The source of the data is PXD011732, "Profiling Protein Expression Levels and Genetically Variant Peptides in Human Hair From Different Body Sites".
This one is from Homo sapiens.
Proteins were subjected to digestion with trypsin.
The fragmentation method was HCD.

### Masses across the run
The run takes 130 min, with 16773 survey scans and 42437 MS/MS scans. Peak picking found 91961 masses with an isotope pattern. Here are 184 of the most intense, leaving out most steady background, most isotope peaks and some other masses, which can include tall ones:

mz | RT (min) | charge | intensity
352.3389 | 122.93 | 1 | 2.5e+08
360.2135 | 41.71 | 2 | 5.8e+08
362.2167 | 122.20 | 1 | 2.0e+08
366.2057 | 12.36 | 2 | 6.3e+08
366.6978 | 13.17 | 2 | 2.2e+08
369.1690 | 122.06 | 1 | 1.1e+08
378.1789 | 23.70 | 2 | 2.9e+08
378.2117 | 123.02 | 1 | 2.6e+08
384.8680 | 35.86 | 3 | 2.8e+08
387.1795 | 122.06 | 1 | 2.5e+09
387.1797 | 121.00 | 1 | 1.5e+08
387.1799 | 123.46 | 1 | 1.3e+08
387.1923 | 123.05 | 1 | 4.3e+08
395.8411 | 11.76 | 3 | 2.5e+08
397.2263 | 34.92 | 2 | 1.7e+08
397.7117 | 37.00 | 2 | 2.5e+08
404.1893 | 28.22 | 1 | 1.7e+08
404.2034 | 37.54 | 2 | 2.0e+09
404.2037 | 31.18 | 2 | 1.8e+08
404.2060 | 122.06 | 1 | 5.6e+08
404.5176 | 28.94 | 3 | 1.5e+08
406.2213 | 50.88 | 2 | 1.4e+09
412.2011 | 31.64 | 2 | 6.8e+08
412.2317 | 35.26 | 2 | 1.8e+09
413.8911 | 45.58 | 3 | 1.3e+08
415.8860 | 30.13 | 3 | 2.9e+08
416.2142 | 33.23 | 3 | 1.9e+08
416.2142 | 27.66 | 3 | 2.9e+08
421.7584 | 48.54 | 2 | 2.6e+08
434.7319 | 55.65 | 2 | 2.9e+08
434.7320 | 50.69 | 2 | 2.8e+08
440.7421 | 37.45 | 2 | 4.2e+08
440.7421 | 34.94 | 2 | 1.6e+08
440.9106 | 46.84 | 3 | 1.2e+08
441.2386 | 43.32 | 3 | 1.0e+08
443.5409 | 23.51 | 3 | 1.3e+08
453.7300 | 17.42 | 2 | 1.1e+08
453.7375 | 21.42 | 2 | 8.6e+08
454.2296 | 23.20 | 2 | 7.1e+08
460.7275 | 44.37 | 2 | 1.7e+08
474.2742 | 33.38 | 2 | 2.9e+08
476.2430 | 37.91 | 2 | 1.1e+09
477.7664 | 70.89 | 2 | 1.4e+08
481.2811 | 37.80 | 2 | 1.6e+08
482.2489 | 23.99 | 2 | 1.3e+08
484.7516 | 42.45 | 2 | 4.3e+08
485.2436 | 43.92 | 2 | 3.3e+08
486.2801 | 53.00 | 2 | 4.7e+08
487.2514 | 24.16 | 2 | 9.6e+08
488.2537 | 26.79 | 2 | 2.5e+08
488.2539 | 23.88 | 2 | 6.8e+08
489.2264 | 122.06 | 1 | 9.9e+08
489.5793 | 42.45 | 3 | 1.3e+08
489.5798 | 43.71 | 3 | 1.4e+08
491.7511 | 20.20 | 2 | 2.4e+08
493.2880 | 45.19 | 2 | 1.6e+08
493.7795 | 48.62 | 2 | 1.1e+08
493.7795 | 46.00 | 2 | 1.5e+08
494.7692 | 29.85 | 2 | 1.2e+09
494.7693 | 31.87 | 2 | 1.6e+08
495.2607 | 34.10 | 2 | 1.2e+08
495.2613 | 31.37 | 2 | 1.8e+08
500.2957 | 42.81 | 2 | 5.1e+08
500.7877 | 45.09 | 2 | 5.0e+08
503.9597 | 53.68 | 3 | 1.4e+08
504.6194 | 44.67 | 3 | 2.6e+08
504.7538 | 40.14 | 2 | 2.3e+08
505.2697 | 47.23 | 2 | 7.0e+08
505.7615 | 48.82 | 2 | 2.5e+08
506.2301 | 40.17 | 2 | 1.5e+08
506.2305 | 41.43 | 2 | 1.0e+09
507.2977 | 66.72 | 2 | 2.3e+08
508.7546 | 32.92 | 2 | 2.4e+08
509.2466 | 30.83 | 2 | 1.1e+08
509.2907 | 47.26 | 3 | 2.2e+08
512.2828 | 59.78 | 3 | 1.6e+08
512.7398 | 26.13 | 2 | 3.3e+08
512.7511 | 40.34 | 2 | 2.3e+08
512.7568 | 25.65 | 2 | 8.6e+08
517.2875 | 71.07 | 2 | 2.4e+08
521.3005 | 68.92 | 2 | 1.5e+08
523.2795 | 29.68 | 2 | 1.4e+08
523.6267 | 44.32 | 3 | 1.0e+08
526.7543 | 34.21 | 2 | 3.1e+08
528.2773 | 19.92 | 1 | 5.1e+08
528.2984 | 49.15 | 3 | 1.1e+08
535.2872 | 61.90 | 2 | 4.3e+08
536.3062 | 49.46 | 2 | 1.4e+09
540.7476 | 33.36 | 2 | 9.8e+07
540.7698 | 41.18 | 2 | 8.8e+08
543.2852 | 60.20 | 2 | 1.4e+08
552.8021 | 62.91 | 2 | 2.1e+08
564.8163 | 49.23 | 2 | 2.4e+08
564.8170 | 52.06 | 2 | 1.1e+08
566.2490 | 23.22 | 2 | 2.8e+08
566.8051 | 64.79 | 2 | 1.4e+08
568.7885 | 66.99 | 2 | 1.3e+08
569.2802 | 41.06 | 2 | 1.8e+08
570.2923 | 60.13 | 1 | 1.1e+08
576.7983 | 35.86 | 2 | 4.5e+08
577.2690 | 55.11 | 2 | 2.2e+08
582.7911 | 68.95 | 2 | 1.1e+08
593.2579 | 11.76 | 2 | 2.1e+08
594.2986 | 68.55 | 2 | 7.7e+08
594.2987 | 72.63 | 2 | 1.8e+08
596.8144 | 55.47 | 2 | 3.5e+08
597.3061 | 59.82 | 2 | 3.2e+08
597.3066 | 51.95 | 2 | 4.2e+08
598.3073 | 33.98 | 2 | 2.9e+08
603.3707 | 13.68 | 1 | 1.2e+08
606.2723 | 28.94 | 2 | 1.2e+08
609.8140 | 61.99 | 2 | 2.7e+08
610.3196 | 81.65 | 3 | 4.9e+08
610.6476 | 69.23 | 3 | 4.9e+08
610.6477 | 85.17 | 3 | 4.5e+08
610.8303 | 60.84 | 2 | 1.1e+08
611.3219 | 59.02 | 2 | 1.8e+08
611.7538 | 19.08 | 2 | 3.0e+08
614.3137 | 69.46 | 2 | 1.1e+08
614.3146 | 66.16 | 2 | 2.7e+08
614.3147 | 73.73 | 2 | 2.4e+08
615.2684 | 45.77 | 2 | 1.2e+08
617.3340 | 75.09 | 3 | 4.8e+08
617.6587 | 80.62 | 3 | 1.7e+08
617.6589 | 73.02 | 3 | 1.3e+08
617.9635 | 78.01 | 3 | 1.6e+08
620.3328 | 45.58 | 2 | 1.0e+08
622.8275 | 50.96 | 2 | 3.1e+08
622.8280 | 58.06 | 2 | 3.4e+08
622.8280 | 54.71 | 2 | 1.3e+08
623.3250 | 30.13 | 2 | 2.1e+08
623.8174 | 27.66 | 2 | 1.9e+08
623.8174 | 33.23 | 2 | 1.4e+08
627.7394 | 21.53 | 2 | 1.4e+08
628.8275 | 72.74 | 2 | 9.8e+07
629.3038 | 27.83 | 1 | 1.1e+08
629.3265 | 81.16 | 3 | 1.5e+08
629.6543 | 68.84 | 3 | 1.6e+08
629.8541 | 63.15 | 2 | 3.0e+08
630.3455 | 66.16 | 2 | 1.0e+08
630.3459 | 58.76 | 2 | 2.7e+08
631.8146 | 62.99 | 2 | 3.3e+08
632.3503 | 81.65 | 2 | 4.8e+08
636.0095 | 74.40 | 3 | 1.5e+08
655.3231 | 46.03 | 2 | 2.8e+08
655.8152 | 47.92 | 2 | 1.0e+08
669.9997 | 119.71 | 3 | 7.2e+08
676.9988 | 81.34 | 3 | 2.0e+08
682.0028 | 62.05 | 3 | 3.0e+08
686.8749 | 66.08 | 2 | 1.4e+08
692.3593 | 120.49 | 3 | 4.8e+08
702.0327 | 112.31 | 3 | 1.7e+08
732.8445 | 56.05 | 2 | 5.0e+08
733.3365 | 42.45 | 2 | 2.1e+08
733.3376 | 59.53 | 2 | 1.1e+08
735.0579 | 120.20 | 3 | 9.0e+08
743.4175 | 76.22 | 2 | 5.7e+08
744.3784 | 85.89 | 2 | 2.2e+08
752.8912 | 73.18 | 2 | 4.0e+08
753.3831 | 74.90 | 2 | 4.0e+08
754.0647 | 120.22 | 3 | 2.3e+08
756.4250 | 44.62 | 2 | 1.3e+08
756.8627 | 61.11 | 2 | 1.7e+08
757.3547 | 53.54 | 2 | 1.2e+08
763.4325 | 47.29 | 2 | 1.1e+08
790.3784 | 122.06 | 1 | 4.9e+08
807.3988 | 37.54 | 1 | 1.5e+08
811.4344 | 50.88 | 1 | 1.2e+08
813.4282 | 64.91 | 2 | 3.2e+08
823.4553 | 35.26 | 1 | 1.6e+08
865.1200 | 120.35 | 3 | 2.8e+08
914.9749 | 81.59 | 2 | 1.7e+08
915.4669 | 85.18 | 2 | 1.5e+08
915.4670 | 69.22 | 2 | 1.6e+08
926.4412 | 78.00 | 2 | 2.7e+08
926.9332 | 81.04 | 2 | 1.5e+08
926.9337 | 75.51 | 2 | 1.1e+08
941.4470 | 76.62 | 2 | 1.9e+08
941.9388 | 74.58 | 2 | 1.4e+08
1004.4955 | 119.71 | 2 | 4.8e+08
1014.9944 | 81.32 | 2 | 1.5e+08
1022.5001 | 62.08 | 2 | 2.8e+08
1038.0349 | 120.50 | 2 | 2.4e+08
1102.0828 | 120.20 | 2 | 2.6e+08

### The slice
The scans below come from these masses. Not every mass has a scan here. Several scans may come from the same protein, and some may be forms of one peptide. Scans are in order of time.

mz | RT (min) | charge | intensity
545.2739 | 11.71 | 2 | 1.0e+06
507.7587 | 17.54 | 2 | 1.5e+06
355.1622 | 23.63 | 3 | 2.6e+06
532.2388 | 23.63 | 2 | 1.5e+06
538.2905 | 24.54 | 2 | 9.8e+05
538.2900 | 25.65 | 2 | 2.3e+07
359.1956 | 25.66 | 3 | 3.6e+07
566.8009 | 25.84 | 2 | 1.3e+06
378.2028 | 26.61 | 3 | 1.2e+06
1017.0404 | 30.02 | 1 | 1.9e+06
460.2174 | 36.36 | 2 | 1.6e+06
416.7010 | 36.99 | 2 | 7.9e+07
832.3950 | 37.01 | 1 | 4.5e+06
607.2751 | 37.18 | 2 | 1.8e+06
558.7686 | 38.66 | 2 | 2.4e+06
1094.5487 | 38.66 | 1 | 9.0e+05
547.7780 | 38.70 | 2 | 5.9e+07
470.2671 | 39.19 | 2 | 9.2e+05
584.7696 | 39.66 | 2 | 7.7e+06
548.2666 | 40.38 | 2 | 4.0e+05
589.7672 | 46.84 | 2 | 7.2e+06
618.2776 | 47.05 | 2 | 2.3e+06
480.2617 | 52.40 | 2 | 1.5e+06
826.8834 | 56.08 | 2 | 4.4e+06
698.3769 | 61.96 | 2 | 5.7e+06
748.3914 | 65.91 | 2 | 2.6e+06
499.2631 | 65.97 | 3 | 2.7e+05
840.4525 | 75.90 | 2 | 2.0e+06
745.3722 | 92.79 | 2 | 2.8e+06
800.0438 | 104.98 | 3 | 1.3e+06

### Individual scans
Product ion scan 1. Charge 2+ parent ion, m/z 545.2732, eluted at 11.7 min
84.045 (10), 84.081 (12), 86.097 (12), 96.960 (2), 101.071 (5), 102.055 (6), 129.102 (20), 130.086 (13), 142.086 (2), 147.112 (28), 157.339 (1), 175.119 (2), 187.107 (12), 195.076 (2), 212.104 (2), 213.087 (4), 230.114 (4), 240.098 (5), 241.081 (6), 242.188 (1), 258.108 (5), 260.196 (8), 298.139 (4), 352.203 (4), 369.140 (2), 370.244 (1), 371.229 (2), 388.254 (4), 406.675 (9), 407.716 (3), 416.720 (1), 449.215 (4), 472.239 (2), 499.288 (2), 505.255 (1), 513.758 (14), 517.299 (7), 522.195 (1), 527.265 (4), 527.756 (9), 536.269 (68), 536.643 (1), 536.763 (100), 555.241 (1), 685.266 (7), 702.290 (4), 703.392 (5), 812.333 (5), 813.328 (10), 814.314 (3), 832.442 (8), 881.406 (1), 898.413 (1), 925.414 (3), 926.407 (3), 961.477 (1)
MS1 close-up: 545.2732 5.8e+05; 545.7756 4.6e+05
Interpreted peaks: E-18 immonium 84.05 | K-17 immonium 84.08 | L/I immonium 86.10 | a(1) 101.07 | E immonium 102.06 | y(1)-18 129.10 | y(1)-17 130.09 | y(1) 147.11 | a(2) 230.11 | b(2)-18 240.10 | b(2)-17 241.08 | y(2)-18 242.19 | b(2) 258.11 | y(2) 260.20 | y(5)^2 352.20 | b(3)-18 369.14 | y(3)-18 370.24 | y(3)-17 371.23 | y(3) 388.25 | b(6)-18^2 406.68 | y(6)-18^2 407.72 | y(6)^2 416.72 | y(7)-18^2 472.24 | y(4)-18 499.29 | y(4) 517.30 | parent-18^2 536.27 | parent-17^2 536.76 | b(4)-18 555.24 | b(5)-17 685.27 | b(5) 702.29 | y(5) 703.39 | b(6)-18 812.33 | b(6)-17 813.33 | y(6) 832.44 | b(7)-18 925.41 | b(7)-17 926.41 | y(7) 961.48
Ranked matches: {"QEEK[+58.0055]EQIK": "more likely than not"}
Source protein: Keratin, type II cuticular Hb6 (KRT86, O43790) (or a close relative), if the peptide is right

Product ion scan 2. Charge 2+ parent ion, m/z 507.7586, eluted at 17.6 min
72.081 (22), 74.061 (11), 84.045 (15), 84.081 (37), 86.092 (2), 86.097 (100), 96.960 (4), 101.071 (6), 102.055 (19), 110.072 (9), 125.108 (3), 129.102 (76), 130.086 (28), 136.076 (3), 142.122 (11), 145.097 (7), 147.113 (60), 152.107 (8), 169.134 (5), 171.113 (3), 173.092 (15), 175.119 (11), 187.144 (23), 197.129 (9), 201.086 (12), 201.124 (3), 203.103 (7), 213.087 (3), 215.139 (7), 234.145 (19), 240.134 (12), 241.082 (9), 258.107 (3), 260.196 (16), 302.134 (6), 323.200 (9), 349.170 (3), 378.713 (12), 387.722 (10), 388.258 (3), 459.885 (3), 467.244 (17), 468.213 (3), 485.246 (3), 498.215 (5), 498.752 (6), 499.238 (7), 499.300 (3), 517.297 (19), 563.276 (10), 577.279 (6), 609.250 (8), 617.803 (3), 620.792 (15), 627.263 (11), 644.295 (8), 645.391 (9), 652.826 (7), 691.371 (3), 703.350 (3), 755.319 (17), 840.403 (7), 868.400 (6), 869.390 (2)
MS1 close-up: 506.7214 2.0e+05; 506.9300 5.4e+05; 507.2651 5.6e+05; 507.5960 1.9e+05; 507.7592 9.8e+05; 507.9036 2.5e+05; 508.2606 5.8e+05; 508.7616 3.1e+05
Interpreted peaks: a(1) 84.05 | K-17 immonium 84.08 | L/I immonium 86.10 | Q immonium 101.07 | E immonium 102.06 | y(1)-18 129.10 | y(1)-17 130.09 | y(1) 147.11 | a(2) 213.09 | b(2) 241.08 | int. EQ 258.11 | y(2) 260.20 | y(5)^2 323.20 | y(6)-18^2 378.71 | y(6)^2 387.72 | y(3) 388.26 | b(4) 498.22 | parent-18^2 498.75 | parent-17^2 499.24 | y(4) 517.30 | b(5)-18 609.25 | b(5) 627.26 | y(5) 645.39 | b(6) 755.32 | a(7) 840.40 | b(7) 868.40
Ranked matches: {"[-17.0265]-QEEKEQIK": "almost certain"}
Source protein: Keratin, type II cuticular Hb6 (KRT86, O43790) (or a close relative)

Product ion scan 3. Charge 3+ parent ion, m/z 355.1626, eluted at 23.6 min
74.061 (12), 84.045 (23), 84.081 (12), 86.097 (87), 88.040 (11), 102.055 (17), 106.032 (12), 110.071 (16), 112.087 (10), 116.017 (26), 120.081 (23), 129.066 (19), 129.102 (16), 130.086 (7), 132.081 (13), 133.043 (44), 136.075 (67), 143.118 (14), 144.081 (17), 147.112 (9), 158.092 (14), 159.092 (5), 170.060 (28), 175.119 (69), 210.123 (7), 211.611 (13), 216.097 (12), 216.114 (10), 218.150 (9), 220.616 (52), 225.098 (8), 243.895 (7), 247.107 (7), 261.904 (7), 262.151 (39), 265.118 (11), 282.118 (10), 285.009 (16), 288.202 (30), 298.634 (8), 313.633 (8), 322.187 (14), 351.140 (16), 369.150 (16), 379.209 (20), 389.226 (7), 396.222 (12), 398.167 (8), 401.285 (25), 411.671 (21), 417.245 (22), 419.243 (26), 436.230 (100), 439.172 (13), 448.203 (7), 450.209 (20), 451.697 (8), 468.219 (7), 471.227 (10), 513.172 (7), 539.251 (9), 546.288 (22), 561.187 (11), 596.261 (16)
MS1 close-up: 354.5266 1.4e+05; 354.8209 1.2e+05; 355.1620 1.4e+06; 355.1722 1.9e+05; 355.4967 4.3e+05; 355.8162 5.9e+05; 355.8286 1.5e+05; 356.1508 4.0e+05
Interpreted peaks: H immonium 110.07 | R-17 immonium 112.09 | F immonium 120.08 | C(cam) immonium 133.04 | y(1)-17 158.09 | y(1) 175.12 | b(3) 282.12 | y(5)^2 298.63 | y(2) 322.19 | b(4)-18 351.14 | b(4) 369.15 | y(3) 379.21 | y(4) 436.23 | b(5)-18 450.21 | y(8)-17^2 451.70 | b(5) 468.22 | y(5) 596.26
Ranked matches: {"GSHSVC[+57.0215]GGFR": "almost certain"}
Source protein: Keratin, type II cuticular Hb6 (KRT86, O43790) (or a close relative)

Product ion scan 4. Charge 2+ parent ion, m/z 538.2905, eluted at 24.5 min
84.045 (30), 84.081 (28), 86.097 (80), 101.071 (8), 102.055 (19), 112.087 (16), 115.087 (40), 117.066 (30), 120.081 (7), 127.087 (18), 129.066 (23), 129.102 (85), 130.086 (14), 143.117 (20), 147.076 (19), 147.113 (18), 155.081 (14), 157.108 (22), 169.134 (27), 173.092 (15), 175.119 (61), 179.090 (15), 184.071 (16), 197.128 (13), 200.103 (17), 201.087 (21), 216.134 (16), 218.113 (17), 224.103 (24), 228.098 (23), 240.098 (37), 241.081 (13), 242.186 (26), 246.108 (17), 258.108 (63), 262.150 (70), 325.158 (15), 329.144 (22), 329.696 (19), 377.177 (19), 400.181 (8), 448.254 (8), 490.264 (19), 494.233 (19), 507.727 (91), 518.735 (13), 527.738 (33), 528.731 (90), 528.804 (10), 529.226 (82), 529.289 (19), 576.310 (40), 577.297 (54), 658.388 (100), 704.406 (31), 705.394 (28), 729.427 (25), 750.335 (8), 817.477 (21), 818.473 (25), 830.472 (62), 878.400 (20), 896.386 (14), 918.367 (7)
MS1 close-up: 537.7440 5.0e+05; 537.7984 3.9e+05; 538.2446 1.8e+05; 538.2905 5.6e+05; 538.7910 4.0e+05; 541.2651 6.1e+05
Interpreted peaks: E-18 immonium 84.05 | K-17 immonium 84.08 | L/I immonium 86.10 | Q immonium 101.07 | a(1) 102.06 | R-17 immonium 112.09 | y(1)-18 157.11 | y(1) 175.12 | b(2)-18 240.10 | b(2)-17 241.08 | b(2) 258.11 | y(2) 262.15 | y(3) 377.18 | y(4) 490.26 | parent-18^2 529.29 | y(5) 577.30 | y(6) 705.39 | y(7) 818.47
Ranked matches: {"EQIKSLN[+0.9840]SR": "almost certain"}
Source protein: Keratin, type II cuticular Hb6 (KRT86, O43790) (or a close relative)

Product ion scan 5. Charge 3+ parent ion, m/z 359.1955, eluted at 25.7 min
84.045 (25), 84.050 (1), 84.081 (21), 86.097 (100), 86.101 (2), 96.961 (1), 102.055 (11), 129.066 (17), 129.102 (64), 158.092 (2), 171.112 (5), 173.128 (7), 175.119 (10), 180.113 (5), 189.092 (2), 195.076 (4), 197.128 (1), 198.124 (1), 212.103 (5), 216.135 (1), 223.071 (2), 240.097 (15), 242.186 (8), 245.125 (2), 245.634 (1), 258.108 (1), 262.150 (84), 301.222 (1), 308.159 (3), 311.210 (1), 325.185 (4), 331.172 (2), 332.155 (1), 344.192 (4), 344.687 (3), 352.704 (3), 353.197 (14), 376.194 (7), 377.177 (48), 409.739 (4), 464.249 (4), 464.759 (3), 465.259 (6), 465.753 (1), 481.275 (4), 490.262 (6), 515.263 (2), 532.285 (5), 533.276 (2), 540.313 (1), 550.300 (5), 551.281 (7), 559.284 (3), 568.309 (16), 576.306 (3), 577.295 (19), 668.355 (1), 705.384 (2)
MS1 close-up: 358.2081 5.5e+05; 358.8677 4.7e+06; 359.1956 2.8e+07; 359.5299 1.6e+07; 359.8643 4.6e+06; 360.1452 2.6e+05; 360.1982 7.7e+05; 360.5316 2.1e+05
The same neutral mass as scan 4, in a different charge state. The peaks in common include scan 4's b(2), y(1), y(2), y(3), y(4), y(5) and y(6).
Interpreted peaks: E-18 immonium 84.05 | K-17 immonium 84.08 | L/I immonium 86.10 | a(1) 102.06 | y(1)-17 158.09 | y(1) 175.12 | y(3)^2 189.09 | int. KS-18 198.12 | int. KS 216.14 | b(2)-18 240.10 | int. IK 242.19 | y(2)-17 245.13 | y(4)^2 245.63 | b(2) 258.11 | y(2) 262.15 | y(6)-18^2 344.19 | y(6)-17^2 344.69 | y(6)^2 353.20 | y(3) 377.18 | y(7)^2 409.74 | y(8)-18^2 464.76 | y(8)-17^2 465.26 | b(4)-18 481.28 | y(4) 490.26 | y(5)-18 559.28 | b(5)-18 568.31 | y(5) 577.30 | y(6) 705.38
Ranked matches: {"EQIKSLN[+0.9840]SR": "almost certain"}
Source protein: Keratin, type II cuticular Hb6 (KRT86, O43790) (or a close relative)

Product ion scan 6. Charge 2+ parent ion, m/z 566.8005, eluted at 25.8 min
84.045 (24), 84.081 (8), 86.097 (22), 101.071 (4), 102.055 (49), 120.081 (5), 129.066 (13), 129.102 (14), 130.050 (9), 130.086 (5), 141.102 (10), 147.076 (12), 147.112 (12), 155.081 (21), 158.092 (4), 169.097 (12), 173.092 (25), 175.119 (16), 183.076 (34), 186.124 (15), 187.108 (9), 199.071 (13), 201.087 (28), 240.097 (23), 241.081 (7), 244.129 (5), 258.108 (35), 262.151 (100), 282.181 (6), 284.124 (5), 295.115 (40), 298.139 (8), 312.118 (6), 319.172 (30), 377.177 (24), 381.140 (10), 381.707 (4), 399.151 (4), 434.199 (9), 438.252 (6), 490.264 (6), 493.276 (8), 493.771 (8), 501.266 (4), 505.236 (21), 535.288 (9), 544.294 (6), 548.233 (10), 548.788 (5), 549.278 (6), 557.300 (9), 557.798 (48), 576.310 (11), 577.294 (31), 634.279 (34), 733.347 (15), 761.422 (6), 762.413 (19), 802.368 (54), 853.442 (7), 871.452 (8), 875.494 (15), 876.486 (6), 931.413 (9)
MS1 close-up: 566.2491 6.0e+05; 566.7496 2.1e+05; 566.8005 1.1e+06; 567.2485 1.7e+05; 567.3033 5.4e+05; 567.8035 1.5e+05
Relative to scan 4, this peptide measures about 57.02 Da heavier. The peaks in common include scan 4's b(2), y(1) and y(2). Shifted by that mass: scan 4's y(6) to 762.41, y(7) to 875.49.
Interpreted peaks: E-18 immonium 84.05 | L/I immonium 86.10 | Q immonium 101.07 | a(1) 102.06 | y(1)-17 158.09 | y(1) 175.12 | b(2)-18 240.10 | b(2)-17 241.08 | b(2) 258.11 | y(2) 262.15 | y(6)^2 381.71 | y(7)^2 438.25 | y(8)-18^2 493.28 | y(8)-17^2 493.77 | int. K[+58.0055]SLN 501.27 | parent-18^2 557.80 | y(5) 576.31 | y(6) 762.41 | b(7)-18 853.44 | b(7) 871.45 | y(7) 875.49
Ranked matches: {"EQIK[+58.0055]SLNSR": "more likely than not"}
Source protein: Keratin, type II cuticular Hb6 (KRT86, O43790) (or a close relative), if the peptide is right

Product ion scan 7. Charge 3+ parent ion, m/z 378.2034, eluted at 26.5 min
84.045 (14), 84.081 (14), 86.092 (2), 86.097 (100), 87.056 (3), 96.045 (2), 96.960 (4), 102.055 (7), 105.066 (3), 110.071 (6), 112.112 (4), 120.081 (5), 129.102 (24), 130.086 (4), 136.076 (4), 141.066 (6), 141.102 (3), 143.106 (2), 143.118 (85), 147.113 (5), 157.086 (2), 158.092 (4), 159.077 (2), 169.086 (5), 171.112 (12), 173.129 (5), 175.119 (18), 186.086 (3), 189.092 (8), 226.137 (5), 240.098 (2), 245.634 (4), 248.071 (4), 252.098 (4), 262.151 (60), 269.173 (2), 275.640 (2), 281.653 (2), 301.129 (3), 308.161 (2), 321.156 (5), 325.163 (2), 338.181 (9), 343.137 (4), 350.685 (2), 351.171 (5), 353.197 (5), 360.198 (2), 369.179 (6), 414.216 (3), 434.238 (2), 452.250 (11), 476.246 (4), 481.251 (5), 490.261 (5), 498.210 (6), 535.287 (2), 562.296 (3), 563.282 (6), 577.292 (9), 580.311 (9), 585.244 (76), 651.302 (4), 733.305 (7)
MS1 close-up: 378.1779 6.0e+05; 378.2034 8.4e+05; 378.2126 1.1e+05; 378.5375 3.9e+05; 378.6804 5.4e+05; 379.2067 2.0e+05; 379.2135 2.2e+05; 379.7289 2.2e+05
Interpreted peaks: none
Ranked matches: no peptide assigned

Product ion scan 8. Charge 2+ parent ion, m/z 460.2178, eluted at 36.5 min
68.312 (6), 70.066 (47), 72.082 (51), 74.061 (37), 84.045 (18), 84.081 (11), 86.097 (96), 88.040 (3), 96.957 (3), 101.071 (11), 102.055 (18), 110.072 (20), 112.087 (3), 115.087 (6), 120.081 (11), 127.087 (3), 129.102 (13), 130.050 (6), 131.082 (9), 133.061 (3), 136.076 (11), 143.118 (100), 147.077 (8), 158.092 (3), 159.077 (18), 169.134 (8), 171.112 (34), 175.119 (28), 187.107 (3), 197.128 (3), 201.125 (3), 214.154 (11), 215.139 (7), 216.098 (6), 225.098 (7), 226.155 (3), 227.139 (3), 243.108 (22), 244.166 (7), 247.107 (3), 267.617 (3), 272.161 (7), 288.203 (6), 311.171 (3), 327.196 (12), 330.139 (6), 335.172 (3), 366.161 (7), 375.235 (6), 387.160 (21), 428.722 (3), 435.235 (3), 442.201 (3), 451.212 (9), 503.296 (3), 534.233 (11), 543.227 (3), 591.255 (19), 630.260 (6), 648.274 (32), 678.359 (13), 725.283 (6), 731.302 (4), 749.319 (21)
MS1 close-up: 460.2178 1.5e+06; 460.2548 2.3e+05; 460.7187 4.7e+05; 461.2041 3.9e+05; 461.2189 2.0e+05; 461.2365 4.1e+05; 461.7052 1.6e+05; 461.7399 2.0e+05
Interpreted peaks: T immonium 74.06 | L/I immonium 86.10 | y(1)-18 88.04 | H immonium 110.07 | F immonium 120.08 | int. TG-28 131.08 | a(2) 143.12 | int. TG 159.08 | b(2) 171.11 | int. LT-18 197.13 | int. LT 215.14 | int. TGG 216.10 | y(2)-18 225.10 | y(2) 243.11 | a(3) 244.17 | y(5)^2 267.62 | b(3) 272.16 | b(4)-18 311.17 | y(3) 330.14 | y(8)-18^2 366.16 | y(4) 387.16 | parent-18^2 451.21 | y(5) 534.23 | y(6) 591.26 | y(7)-18 630.26 | y(7) 648.27 | y(8)-18 731.30 | y(8) 749.32
Ranked matches: {"GLTGGFGSHS": "almost certain"}
Source protein: Keratin, type II cuticular Hb6 (KRT86, O43790) (or a close relative)

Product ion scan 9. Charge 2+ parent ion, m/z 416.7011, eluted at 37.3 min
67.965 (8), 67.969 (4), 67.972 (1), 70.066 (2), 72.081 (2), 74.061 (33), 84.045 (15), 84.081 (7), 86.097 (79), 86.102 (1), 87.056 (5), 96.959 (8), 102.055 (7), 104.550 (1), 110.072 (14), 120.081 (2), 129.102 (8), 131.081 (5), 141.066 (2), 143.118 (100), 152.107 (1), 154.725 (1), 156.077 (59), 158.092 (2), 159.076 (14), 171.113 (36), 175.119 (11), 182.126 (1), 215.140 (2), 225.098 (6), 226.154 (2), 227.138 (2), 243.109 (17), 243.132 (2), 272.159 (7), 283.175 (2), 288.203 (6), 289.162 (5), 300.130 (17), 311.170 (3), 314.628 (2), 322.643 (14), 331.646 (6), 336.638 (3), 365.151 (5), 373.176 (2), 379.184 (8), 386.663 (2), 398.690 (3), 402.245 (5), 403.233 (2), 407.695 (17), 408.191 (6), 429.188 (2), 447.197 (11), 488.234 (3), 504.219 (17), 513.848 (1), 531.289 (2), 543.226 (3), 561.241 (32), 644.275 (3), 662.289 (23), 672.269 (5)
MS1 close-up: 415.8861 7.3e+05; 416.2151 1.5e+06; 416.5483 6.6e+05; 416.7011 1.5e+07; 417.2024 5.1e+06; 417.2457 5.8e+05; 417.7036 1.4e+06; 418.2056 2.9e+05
Relative to scan 8, the neutral mass is about 87.03 Da lighter. The peaks in common include that scan's b(2) and b(3). Shifted by that mass: scan 8's y(2) to 156.08 (y(1) here), y(3) to 243.11 (y(2) here), y(4) to 300.13 (y(3) here), y(5) to 447.20 (y(4) here), y(6) to 504.22 (y(5) here).
Interpreted peaks: T immonium 74.06 | L/I immonium 86.10 | H immonium 110.07 | F immonium 120.08 | int. TG-28 131.08 | int. TG-18 141.07 | a(2) 143.12 | y(1) 156.08 | int. TG 159.08 | b(2) 171.11 | int. LT 215.14 | y(2)-18 225.10 | y(2) 243.11 | b(3) 272.16 | y(3) 300.13 | b(4)-18 311.17 | y(7)-18^2 322.64 | y(7)^2 331.65 | y(8)-18^2 379.18 | parent-18^2 407.70 | parent-17^2 408.19 | y(4)-18 429.19 | y(4) 447.20 | y(5) 504.22 | y(6)-18 543.23 | y(6) 561.24 | y(7)-18 644.28 | y(7) 662.29
Ranked matches: {"GLTGGFGSH": "almost certain"}
Source protein: Keratin, type II cuticular Hb6 (KRT86, O43790) (or a close relative)

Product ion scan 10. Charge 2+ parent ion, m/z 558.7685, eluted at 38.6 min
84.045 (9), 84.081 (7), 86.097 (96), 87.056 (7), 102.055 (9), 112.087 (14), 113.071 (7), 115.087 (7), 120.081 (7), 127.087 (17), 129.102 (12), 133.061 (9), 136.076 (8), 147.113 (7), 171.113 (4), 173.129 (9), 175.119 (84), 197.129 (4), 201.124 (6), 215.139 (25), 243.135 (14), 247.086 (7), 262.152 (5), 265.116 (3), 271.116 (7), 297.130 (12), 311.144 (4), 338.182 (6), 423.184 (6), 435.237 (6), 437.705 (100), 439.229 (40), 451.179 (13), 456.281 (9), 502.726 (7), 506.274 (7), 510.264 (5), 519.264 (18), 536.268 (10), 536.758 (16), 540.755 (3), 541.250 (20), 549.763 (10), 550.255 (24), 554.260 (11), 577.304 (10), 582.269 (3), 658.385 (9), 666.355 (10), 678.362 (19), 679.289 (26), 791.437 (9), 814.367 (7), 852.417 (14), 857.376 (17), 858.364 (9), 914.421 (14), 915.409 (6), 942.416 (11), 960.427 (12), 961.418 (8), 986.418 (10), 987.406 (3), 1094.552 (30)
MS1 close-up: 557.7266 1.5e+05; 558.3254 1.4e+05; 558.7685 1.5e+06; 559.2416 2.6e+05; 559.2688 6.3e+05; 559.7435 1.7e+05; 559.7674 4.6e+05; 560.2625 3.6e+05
Interpreted peaks: E-18 immonium 84.05 | L/I immonium 86.10 | N immonium 87.06 | E immonium 102.06 | R-17 immonium 112.09 | Y immonium 136.08 | y(1) 175.12 | a(2) 215.14 | b(2) 243.14 | int. E[+21.9819]I 265.12 | y(2) 338.18 | a(4) 423.18 | y(7)^2 437.71 | y(3) 439.23 | b(4) 451.18 | parent-18^2 549.76 | parent-17^2 550.26 | y(5) 666.36 | y(7)-17 857.38 | a(8) 914.42 | b(8) 942.42 | y(8)-17 986.42
Ranked matches: {"LEGEINTYR + a sodium ion in place of a proton (+21.982 Da) (site open)": "highly likely"}
Source protein: Keratin, type I cuticular Ha2 (KRT32, Q14532) (or a close relative)

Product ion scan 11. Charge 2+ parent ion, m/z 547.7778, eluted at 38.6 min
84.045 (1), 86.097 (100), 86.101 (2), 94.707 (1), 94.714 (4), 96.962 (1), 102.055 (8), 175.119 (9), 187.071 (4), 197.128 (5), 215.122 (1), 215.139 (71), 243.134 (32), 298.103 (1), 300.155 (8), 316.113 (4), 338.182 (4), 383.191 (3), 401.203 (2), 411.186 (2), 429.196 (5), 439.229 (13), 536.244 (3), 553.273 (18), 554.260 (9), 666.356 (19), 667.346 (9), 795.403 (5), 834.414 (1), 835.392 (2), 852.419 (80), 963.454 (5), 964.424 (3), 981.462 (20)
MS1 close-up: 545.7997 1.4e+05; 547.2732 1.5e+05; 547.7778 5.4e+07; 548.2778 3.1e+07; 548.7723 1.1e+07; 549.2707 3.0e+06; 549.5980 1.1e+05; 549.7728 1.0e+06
Against scan 10, this peptide measures about 21.98 Da lighter. The peaks in common include that scan's b(2), y(1), y(2), y(3) and y(5). Moved by the same mass: that scan's b(4) to 429.20.
Interpreted peaks: E-18 immonium 84.05 | L/I immonium 86.10 | E immonium 102.06 | y(1) 175.12 | int. EG 187.07 | a(2) 215.14 | b(2) 243.13 | int. EGE-18 298.10 | b(3) 300.16 | int. EGE 316.11 | y(2) 338.18 | a(4) 401.20 | b(4)-18 411.19 | b(4) 429.20 | y(3) 439.23 | y(4)-17 536.24 | y(4) 553.27 | y(5) 666.36 | y(6) 795.40 | y(7)-18 834.41 | y(7)-17 835.39 | y(7) 852.42 | y(8)-18 963.45 | y(8) 981.46
Ranked matches: {"LEGEINTYR": "almost certain"}
Source protein: Keratin, type I cuticular Ha2 (KRT32, Q14532) (or a close relative)

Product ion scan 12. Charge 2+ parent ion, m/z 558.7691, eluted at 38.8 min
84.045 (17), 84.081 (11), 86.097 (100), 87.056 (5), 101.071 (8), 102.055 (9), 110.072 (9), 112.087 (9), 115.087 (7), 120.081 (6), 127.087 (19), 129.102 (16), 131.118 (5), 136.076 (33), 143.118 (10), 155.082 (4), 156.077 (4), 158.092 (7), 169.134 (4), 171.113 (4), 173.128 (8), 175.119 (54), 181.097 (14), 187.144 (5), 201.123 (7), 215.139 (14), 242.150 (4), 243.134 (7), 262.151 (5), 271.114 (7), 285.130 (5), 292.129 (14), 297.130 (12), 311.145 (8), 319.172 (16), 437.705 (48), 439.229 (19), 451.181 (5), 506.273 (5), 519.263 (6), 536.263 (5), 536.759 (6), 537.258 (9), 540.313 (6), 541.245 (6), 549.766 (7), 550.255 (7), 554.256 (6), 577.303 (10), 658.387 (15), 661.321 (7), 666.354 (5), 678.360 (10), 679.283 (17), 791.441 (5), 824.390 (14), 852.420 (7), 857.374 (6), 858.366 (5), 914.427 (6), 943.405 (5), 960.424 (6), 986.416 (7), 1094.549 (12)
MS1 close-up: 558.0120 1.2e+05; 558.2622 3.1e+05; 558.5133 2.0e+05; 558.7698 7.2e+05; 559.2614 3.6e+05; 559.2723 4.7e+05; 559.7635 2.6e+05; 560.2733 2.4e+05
Same precursor as scan 10 and at about the same time. A modification may sit on another residue here, which would move the fragments between the two sites. Shared peaks include scan 10's b(4), y(1), y(3) and y(5).
Interpreted peaks: E-18 immonium 84.05 | L/I immonium 86.10 | N immonium 87.06 | E immonium 102.06 | R-17 immonium 112.09 | Y immonium 136.08 | y(1)-17 158.09 | y(1) 175.12 | y(3) 439.23 | b(4) 451.18 | parent-18^2 549.77 | parent-17^2 550.26 | y(5) 666.35 | y(7) 852.42 | y(8)-17 986.42
Ranked matches: {"LEGEINTYR, carrying a sodium ion in place of a proton (+21.982 Da) at an undetermined site": "highly likely"}
Source protein: Keratin, type I cuticular Ha2 (KRT32, Q14532) (or a close relative)

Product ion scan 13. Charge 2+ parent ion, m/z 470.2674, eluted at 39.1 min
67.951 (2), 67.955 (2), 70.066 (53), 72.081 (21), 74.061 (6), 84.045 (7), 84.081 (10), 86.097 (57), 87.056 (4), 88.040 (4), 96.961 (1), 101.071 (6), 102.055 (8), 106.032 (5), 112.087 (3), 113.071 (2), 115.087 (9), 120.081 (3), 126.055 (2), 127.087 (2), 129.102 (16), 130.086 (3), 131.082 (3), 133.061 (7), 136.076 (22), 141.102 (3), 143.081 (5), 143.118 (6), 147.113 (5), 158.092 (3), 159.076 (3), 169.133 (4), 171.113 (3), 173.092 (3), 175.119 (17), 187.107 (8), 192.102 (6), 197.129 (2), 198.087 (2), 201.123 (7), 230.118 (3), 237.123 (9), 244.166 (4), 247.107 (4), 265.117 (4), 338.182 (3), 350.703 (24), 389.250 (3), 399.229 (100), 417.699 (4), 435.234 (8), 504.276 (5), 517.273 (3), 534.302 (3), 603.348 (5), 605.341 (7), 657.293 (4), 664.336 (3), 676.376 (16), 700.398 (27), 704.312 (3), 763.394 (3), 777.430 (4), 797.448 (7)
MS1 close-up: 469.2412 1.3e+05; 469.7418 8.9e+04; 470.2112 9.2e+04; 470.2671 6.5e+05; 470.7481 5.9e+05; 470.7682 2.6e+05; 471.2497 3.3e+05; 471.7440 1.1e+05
Interpreted peaks: P immonium 70.07 | V immonium 72.08 | T immonium 74.06 | L/I immonium 86.10 | D immonium 88.04 | R-17 immonium 112.09 | a(2) 115.09 | b(2) 143.08 | y(1)-17 158.09 | int. PV-28 169.13 | y(1) 175.12 | int. PV 197.13 | y(6)^2 350.70 | y(3) 389.25 | y(7)^2 399.23 | y(4) 504.28 | y(5) 603.35 | y(6) 700.40 | y(7) 797.45
Ranked matches: {"AAPPVDLTR": "almost certain"}
Source protein: Keratin, type I cuticular Ha2 (KRT32, Q14532) (or a close relative)

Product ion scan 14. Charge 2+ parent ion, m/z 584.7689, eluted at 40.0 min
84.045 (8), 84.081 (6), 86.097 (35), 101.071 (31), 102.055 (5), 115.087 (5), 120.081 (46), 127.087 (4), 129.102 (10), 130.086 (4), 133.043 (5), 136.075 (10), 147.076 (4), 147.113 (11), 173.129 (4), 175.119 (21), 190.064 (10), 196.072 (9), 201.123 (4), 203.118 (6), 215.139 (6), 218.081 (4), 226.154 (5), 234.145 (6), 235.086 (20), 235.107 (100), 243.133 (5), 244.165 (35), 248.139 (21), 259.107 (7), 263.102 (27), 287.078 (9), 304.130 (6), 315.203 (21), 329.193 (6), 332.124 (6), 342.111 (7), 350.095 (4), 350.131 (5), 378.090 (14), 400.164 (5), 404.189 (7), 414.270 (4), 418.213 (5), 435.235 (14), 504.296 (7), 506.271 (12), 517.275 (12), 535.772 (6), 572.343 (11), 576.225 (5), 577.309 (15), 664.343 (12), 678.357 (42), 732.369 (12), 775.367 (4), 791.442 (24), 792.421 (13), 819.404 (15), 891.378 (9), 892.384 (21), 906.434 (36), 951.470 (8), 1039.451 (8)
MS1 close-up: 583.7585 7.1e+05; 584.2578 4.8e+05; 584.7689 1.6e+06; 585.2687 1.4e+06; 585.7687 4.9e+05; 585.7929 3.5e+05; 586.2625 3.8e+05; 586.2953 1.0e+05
Interpreted peaks: L/I immonium 86.10 | C(cam) immonium 133.04 | Y immonium 136.08 | y(1) 175.12 | a(1) 190.06 | a(2) 350.10 | b(2) 378.09 | y(3)-17 418.21 | y(3) 435.24 | y(4) 506.27 | y(5) 577.31 | y(6) 678.36 | y(7) 791.44 | y(8) 951.47
Ranked matches: {"[+57.0215]-C[+57.0215]C[+57.0215]ITAAPYR": "highly likely"}
Source protein: Keratin, type II cuticular Hb6 (KRT86, O43790) (or a close relative)

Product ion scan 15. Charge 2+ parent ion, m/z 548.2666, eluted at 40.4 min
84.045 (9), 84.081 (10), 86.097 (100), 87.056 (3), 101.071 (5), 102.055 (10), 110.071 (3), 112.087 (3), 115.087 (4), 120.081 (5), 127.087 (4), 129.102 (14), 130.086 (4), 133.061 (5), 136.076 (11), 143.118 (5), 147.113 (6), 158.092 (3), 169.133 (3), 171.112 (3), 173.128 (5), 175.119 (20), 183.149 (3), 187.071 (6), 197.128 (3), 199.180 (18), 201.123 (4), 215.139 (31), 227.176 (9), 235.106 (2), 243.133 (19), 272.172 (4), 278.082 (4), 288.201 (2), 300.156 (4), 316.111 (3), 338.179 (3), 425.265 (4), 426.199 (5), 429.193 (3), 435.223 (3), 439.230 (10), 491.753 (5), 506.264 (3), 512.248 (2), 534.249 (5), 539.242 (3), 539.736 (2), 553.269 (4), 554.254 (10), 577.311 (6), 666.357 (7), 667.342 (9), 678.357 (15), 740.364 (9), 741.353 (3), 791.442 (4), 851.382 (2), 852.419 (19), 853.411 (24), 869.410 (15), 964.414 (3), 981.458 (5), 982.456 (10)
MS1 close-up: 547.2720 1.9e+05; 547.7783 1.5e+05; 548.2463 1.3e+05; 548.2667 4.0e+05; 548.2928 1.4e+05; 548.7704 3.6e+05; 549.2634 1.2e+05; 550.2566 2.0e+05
Relative to scan 11, the neutral mass is about 0.98 Da heavier. Shared peaks include that scan's b(2), b(3), b(4), y(1), y(2) and y(3). Moved by the same mass: scan 11's y(4) to 554.25, y(5) to 667.34, y(7) to 853.41, y(8) to 982.46.
Interpreted peaks: E-18 immonium 84.05 | L/I immonium 86.10 | E immonium 102.06 | R-17 immonium 112.09 | Y immonium 136.08 | y(1)-17 158.09 | y(1) 175.12 | int. EG 187.07 | a(2) 215.14 | b(2) 243.13 | b(3) 300.16 | y(2) 338.18 | b(4) 429.19 | y(3) 439.23 | y(4) 554.25 | y(5) 667.34 | y(7) 853.41 | y(8) 982.46
Ranked matches: {"LEGEIN[+0.9840]TYR": "highly likely"}
Source protein: Keratin, type I cuticular Ha2 (KRT32, Q14532) (or a close relative)

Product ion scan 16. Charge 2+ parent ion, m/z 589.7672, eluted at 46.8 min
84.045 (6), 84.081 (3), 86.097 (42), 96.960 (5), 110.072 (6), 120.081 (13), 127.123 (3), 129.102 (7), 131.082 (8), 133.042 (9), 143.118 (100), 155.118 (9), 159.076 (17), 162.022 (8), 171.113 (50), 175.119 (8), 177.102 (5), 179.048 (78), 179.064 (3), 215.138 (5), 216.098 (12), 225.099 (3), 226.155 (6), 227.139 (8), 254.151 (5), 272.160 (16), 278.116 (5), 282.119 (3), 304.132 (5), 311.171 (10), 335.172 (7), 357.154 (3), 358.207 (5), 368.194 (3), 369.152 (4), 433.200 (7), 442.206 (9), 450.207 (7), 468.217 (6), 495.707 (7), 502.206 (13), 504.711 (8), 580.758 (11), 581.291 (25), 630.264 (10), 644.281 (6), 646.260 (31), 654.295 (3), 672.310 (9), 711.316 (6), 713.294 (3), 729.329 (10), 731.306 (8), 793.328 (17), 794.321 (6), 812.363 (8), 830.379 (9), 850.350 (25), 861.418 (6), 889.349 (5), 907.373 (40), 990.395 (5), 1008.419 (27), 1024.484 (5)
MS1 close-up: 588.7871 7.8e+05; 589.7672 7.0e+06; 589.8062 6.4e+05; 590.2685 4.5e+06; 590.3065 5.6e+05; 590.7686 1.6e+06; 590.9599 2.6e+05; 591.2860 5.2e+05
Against scan 8, this peptide measures about 259.10 Da heavier. Recurring here: scan 8's b(2) and b(3). Shifted by that mass: scan 8's y(2) to 502.21 (y(4) here), y(4) to 646.26 (y(6) here), y(5) to 793.33 (y(7) here), y(6) to 850.35 (y(8) here), y(7) to 907.37 (y(9) here).
Interpreted peaks: L/I immonium 86.10 | H immonium 110.07 | F immonium 120.08 | int. TG-28 131.08 | C(cam) immonium 133.04 | a(2) 143.12 | int. TG 159.08 | b(2) 171.11 | y(1) 179.05 | int. LT 215.14 | int. TGG 216.10 | int. SH 225.10 | b(3)-18 254.15 | b(3) 272.16 | y(2) 278.12 | int. GSH 282.12 | b(4)-18 311.17 | b(5)-18 368.19 | int. GSHS 369.15 | b(10)-18^2 442.21 | y(10)-18^2 495.71 | y(4) 502.21 | y(10)^2 504.71 | parent-18^2 580.76 | y(6) 646.26 | y(7) 793.33 | y(8) 850.35 | y(9) 907.37 | y(10) 1008.42
Ranked matches: {"GLTGGFGSHSVC[+57.0215]": "almost certain"}
Source protein: Keratin, type II cuticular Hb6 (KRT86, O43790) (or a close relative)

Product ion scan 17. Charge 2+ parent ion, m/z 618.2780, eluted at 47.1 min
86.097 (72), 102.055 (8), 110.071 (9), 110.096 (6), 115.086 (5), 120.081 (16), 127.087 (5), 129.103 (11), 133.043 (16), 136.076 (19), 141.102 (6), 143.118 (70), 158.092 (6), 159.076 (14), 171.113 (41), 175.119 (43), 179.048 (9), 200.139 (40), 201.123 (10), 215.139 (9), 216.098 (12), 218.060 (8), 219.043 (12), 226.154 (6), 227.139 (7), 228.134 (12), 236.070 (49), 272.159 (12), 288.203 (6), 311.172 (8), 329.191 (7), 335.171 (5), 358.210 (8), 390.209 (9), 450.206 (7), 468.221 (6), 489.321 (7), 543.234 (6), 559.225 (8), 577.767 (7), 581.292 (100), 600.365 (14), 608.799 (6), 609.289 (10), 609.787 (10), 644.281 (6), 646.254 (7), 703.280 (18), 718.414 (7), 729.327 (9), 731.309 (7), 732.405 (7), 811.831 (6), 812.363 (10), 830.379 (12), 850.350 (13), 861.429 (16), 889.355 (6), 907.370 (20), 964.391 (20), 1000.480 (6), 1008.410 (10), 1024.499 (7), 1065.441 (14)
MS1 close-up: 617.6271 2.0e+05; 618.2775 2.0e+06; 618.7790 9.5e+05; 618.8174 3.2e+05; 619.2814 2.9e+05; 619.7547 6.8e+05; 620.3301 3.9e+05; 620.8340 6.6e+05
Compared with scan 16, this peptide measures about 57.02 Da heavier. Recurring here: that scan's b(2) and b(3). Moved by the same mass: scan 16's y(1) to 236.07 (y(2) here), y(4) to 559.23 (y(5) here), y(6) to 703.28 (y(7) here), y(7) to 850.35 (y(8) here), y(8) to 907.37 (y(9) here).
Interpreted peaks: L/I immonium 86.10 | H immonium 110.07 | F immonium 120.08 | C(cam) immonium 133.04 | a(2) 143.12 | int. TG 159.08 | b(2) 171.11 | int. LT 215.14 | int. TGG 216.10 | y(2)-18 218.06 | y(2) 236.07 | b(3) 272.16 | b(4)-18 311.17 | y(5) 559.23 | y(6) 646.25 | y(7) 703.28 | y(8) 850.35 | y(9)-18 889.36 | y(9) 907.37 | y(10) 964.39 | b(11) 1000.48 | y(11) 1065.44
Ranked matches: {"GLTGGFGSHSVC[+57.0215]G": "almost certain"}
Source protein: Keratin, type II cuticular Hb6 (KRT86, O43790) (or a close relative)

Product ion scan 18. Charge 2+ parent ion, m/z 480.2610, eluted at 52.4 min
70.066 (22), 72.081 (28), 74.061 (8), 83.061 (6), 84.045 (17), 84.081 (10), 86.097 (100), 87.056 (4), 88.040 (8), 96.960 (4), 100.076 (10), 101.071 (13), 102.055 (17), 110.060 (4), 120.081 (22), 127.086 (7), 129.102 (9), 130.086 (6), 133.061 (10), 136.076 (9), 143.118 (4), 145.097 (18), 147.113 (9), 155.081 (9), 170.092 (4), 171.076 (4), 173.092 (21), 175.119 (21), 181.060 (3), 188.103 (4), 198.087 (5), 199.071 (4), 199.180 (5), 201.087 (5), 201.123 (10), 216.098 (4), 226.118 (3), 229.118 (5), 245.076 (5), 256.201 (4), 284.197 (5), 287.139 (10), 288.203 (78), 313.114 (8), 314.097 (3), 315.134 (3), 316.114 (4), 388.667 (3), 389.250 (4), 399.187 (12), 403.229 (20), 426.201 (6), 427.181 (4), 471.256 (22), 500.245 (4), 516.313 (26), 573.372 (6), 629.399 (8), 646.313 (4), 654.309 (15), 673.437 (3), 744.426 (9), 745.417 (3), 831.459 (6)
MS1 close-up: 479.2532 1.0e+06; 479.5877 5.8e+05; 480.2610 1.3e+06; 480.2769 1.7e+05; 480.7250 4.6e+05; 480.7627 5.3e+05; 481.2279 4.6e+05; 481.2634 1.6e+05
Interpreted peaks: Q-17 immonium 84.05 | L/I immonium 86.10 | D immonium 88.04 | a(1) 101.07 | y(1) 175.12 | a(2) 188.10 | b(2)-18 198.09 | b(2)-17 199.07 | int. DI-28 201.12 | b(2) 216.10 | int. DI 229.12 | y(2) 288.20 | b(3)-18 313.11 | b(3)-17 314.10 | y(3) 403.23 | b(4)-18 426.20 | b(4)-17 427.18 | parent-18^2 471.26 | y(4) 516.31 | y(5) 629.40 | b(6)-18 654.31 | y(6) 744.43 | y(7) 831.46
Ranked matches: {"QSDIIDLR": "almost certain"}
Source protein: Keratin, type I cuticular Ha2 (KRT32, Q14532) (or a close relative)

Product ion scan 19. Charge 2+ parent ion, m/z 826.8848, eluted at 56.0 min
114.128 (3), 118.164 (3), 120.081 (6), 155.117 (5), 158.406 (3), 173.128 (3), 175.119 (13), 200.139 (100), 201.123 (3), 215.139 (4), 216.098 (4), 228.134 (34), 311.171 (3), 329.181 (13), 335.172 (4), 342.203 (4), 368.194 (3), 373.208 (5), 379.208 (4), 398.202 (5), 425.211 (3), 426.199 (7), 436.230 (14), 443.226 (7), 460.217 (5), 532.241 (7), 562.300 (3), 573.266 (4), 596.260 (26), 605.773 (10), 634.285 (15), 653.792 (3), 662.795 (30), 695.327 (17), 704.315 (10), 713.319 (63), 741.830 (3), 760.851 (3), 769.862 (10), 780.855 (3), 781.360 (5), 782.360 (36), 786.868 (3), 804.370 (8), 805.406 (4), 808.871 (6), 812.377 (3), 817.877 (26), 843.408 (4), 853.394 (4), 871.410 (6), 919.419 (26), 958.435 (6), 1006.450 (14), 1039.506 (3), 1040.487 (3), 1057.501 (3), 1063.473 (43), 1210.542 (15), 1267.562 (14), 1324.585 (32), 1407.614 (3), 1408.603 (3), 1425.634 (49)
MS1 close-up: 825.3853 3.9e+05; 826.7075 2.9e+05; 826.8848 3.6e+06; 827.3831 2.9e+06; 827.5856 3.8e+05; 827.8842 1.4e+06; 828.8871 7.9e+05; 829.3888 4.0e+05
Interpreted peaks: F immonium 120.08 | y(1) 175.12 | a(2) 200.14 | int. LT 215.14 | int. TGG 216.10 | b(2) 228.13 | b(3)-18 311.17 | b(3) 329.18 | b(4)-18 368.19 | y(3) 379.21 | b(5)-18 425.21 | y(4) 436.23 | b(5) 443.23 | y(8)^2 460.22 | y(10)^2 532.24 | y(5) 596.26 | y(11)^2 605.77 | y(12)^2 634.29 | y(13)-18^2 653.79 | y(13)^2 662.80 | y(6) 695.33 | y(14)-18^2 704.32 | y(14)^2 713.32 | y(15)-18^2 760.85 | y(15)^2 769.86 | y(7) 782.36 | parent-18^2 817.88 | a(9) 843.41 | b(9)-18 853.39 | b(9) 871.41 | y(8) 919.42 | b(10) 958.44 | y(9) 1006.45 | b(11) 1057.50 | y(10) 1063.47 | y(11) 1210.54 | y(12) 1267.56 | y(13) 1324.59 | y(14)-18 1407.61 | y(14)-17 1408.60 | y(14) 1425.63
Ranked matches: {"[+57.0215]-GLTGGFGSHSVC[+57.0215]GGFR": "about even"}
Source protein: Keratin, type II cuticular Hb6 (KRT86, O43790) (or a close relative), if the peptide is right

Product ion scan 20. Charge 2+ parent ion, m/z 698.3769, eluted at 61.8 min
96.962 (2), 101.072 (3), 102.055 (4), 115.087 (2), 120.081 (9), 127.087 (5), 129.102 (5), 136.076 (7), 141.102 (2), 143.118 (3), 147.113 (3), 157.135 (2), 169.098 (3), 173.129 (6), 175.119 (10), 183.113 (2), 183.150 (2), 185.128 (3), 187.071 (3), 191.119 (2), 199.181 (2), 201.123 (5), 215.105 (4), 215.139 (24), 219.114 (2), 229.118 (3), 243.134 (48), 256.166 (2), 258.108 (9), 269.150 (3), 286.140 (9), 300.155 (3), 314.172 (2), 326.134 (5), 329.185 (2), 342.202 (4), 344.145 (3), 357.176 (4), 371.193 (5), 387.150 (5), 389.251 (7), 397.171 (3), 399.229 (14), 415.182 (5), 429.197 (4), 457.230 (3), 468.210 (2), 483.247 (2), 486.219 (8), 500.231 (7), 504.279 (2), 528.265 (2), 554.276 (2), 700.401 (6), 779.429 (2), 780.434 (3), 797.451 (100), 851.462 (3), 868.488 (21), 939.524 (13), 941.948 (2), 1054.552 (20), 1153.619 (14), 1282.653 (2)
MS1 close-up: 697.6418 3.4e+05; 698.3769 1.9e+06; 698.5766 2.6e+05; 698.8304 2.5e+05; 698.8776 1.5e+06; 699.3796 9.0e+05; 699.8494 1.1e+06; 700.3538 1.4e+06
Relative to scan 13, this peptide measures about 456.22 Da heavier. The peaks in common include that scan's y(1), y(3), y(4), y(6), y(7) and y(7)^2.
Interpreted peaks: E immonium 102.06 | int. AP-28 141.10 | int. AP 169.10 | y(1) 175.12 | int. DA 187.07 | int. EV-28 201.12 | int. VD 215.11 | a(2) 215.14 | int. EV 229.12 | b(2) 243.13 | int. DAA 258.11 | int. VDA 286.14 | int. EVD-18 326.13 | b(3) 342.20 | int. EVD 344.15 | int. VDAA 357.18 | y(3) 389.25 | y(7)^2 399.23 | int. EVDA 415.18 | b(4) 457.23 | y(4) 504.28 | b(5) 528.27 | y(6) 700.40 | y(7) 797.45 | y(8)-17 851.46 | y(8) 868.49 | y(9) 939.52 | y(10) 1054.55 | y(11) 1153.62 | y(12) 1282.65
Ranked matches: {"IEVDAAPPVDLTR": "almost certain"}
Source protein: Keratin, type I cuticular Ha2 (KRT32, Q14532) (or a close relative)

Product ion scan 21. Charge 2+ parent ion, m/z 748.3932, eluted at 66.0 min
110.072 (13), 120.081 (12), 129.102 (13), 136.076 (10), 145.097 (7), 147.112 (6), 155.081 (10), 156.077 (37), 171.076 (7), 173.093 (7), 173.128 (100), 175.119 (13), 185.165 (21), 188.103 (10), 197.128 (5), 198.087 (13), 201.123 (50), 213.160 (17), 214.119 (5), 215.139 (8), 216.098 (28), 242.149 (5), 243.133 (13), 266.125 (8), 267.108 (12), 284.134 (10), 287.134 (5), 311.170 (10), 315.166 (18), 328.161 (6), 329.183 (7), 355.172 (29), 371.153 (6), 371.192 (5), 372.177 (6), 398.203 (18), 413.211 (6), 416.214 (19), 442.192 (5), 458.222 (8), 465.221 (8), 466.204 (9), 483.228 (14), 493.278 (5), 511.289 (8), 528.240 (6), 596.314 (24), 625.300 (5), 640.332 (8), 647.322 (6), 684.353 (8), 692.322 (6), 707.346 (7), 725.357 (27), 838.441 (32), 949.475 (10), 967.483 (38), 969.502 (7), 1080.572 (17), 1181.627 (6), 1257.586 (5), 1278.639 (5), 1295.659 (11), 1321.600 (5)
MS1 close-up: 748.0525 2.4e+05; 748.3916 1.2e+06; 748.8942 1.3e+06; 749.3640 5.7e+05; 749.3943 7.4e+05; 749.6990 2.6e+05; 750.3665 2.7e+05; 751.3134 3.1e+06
Interpreted peaks: H immonium 110.07 | y(1) 156.08 | a(2) 173.13 | int. NT-28 188.10 | int. TL-18 197.13 | int. NT-18 198.09 | b(2) 201.12 | int. VN 214.12 | int. TL 215.14 | int. NT 216.10 | int. LQ 242.15 | int. LE 243.13 | y(2)-18 266.13 | y(2)-17 267.11 | y(2) 284.13 | int. NTL-18 311.17 | b(3) 315.17 | int. QAQ 328.16 | int. NTL 329.18 | y(3) 355.17 | int. ELQ 371.19 | int. EIE 372.18 | b(4)-18 398.20 | b(4) 416.21 | int. NTLE 458.22 | y(4)-18 465.22 | y(4)-17 466.20 | y(4) 483.23 | b(5)-18 511.29 | y(5) 596.31 | b(6)-18 640.33 | y(6)-18 707.35 | y(6) 725.36 | y(7) 838.44 | y(8)-18 949.48 | y(8) 967.48 | y(9) 1080.57 | y(11)-17 1278.64 | y(11) 1295.66
Ranked matches: {"TVNTLEIELQAQH": "almost certain"}
Source protein: Keratin, type I cuticular Ha2 (KRT32, Q14532) (or a close relative)

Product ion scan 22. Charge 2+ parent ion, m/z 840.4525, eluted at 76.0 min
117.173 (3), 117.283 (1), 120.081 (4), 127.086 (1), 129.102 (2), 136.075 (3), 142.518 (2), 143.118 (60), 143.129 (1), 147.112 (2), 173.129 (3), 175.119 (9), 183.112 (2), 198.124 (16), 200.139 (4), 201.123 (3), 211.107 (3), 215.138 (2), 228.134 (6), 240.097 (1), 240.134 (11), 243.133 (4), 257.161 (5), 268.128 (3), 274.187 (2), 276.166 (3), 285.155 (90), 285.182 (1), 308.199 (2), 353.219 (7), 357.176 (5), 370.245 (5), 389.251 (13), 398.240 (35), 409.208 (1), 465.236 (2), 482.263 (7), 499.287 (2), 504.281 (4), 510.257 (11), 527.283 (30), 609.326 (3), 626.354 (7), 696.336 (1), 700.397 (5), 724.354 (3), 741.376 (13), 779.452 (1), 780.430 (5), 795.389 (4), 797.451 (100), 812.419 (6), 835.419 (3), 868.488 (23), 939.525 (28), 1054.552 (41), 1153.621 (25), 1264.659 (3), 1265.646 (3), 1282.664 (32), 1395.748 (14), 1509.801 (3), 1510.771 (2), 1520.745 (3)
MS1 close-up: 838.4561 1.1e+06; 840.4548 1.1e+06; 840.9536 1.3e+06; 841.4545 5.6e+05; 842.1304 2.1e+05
Against scan 20, this peptide measures about 284.15 Da heavier. The peaks in common include that scan's y(4), y(6), y(7), y(8), y(9), y(10), y(11) and y(12). Shifted by that mass: scan 20's b(2) to 527.28 (b(4) here), b(3) to 626.35 (b(5) here), b(4) to 741.38 (b(6) here), b(5) to 812.42 (b(7) here).
Interpreted peaks: a(1) 143.12 | y(1) 175.12 | int. NI-28 200.14 | int. LT 215.14 | int. NI 228.13 | int. AAP 240.13 | int. IE 243.13 | a(2) 257.16 | b(2)-17 268.13 | y(2) 276.17 | b(2) 285.16 | int. NIE 357.18 | a(3) 370.25 | y(3) 389.25 | b(3) 398.24 | int. PPVD 409.21 | a(4) 499.29 | y(4) 504.28 | b(4)-17 510.26 | b(4) 527.28 | b(5)-17 609.33 | b(5) 626.35 | y(6) 700.40 | b(6)-17 724.35 | b(6) 741.38 | y(7)-17 780.43 | b(7)-17 795.39 | y(7) 797.45 | b(7) 812.42 | y(8) 868.49 | y(9) 939.53 | y(10) 1054.55 | y(11) 1153.62 | y(12)-18 1264.66 | y(12)-17 1265.65 | y(12) 1282.66 | y(13) 1395.75 | y(14) 1509.80
Ranked matches: {"[+57.0215]-LNIEVDAAPPVDLTR": "more likely than not"}
Source protein: Keratin, type I cuticular Ha2 (KRT32, Q14532) (or a close relative), if the peptide is right

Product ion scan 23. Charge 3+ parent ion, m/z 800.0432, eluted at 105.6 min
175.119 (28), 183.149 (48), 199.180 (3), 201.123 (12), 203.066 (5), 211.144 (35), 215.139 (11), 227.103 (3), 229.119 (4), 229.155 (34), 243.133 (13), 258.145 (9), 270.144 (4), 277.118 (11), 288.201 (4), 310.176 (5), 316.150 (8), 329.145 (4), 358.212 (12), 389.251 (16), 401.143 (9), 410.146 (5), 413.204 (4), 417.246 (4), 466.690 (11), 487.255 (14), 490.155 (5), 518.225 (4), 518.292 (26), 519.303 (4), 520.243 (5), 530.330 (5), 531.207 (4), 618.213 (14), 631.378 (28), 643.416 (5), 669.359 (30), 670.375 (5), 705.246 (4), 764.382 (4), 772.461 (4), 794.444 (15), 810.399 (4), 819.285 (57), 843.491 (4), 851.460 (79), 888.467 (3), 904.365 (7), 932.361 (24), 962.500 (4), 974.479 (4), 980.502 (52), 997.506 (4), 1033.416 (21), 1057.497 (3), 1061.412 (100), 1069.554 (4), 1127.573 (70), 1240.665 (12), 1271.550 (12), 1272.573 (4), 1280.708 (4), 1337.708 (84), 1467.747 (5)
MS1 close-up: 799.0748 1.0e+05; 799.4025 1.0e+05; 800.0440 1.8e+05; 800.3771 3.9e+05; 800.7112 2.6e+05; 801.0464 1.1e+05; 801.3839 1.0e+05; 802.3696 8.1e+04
Interpreted peaks: none
Ranked matches: not identified

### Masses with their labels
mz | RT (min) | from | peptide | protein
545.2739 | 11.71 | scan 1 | QEEK[+58.0055]EQIK (uncertain) | KRT86 (or a close relative), if the peptide is right
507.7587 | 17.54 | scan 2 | [-17.0265]-QEEKEQIK | KRT86 (or a close relative)
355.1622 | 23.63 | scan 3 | GSHSVC[+57.0215]GGFR | KRT86 (or a close relative)
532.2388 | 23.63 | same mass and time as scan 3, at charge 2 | GSHSVC[+57.0215]GGFR | KRT86 (or a close relative)
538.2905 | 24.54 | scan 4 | EQIKSLN[+0.9840]SR | KRT86 (or a close relative)
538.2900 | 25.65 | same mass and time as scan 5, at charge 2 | EQIKSLN[+0.9840]SR | KRT86 (or a close relative)
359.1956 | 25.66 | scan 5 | EQIKSLN[+0.9840]SR | KRT86 (or a close relative)
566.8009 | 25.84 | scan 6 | EQIK[+58.0055]SLNSR (uncertain) | KRT86 (or a close relative), if the peptide is right
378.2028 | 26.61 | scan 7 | not assigned | -
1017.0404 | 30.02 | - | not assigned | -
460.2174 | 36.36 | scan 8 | GLTGGFGSHS | KRT86 (or a close relative)
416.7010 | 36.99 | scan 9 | GLTGGFGSH | KRT86 (or a close relative)
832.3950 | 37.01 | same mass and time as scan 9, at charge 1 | GLTGGFGSH | KRT86 (or a close relative)
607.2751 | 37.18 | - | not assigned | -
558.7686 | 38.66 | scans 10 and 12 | LEGEINTYR, carrying a sodium ion in place of a proton (+21.982 Da) at an undetermined site | KRT32 (or a close relative)
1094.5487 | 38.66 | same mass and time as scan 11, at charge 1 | LEGEINTYR | KRT32 (or a close relative)
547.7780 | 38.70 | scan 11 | LEGEINTYR | KRT32 (or a close relative)
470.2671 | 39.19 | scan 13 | AAPPVDLTR | KRT32 (or a close relative)
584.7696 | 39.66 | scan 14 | [+57.0215]-C[+57.0215]C[+57.0215]ITAAPYR | KRT86 (or a close relative)
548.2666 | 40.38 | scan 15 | LEGEIN[+0.9840]TYR | KRT32 (or a close relative)
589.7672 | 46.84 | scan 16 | GLTGGFGSHSVC[+57.0215] | KRT86 (or a close relative)
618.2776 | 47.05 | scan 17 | GLTGGFGSHSVC[+57.0215]G | KRT86 (or a close relative)
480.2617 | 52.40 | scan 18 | QSDIIDLR | KRT32 (or a close relative)
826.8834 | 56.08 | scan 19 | [+57.0215]-GLTGGFGSHSVC[+57.0215]GGFR (only a guess) | KRT86 (or a close relative), if the peptide is right
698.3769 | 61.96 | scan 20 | IEVDAAPPVDLTR | KRT32 (or a close relative)
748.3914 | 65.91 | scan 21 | TVNTLEIELQAQH | KRT32 (or a close relative)
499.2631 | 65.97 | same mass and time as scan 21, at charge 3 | TVNTLEIELQAQH | KRT32 (or a close relative)
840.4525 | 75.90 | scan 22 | [+57.0215]-LNIEVDAAPPVDLTR (uncertain) | KRT32 (or a close relative), if the peptide is right
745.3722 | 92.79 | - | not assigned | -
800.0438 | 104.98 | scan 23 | not assigned | -

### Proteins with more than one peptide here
- Scans 2, 3, 4, 5, 8, 9, 14, 16 and 17: 8 peptides of Keratin, type II cuticular Hb6 (KRT86, O43790). These scans cover residues 25-33, 40-55 and 104-116 of its 486 residues. Each could also come from a close relative. Scans 1, 6 and 19 may belong here too.
- Scans 10, 11, 12, 13, 15, 18, 20 and 21: 5 peptides of Keratin, type I cuticular Ha2 (KRT32, Q14532). These scans cover residues 251-263, 309-316, 318-330 and 389-397 of its 448 residues. Scan 22 may belong here too.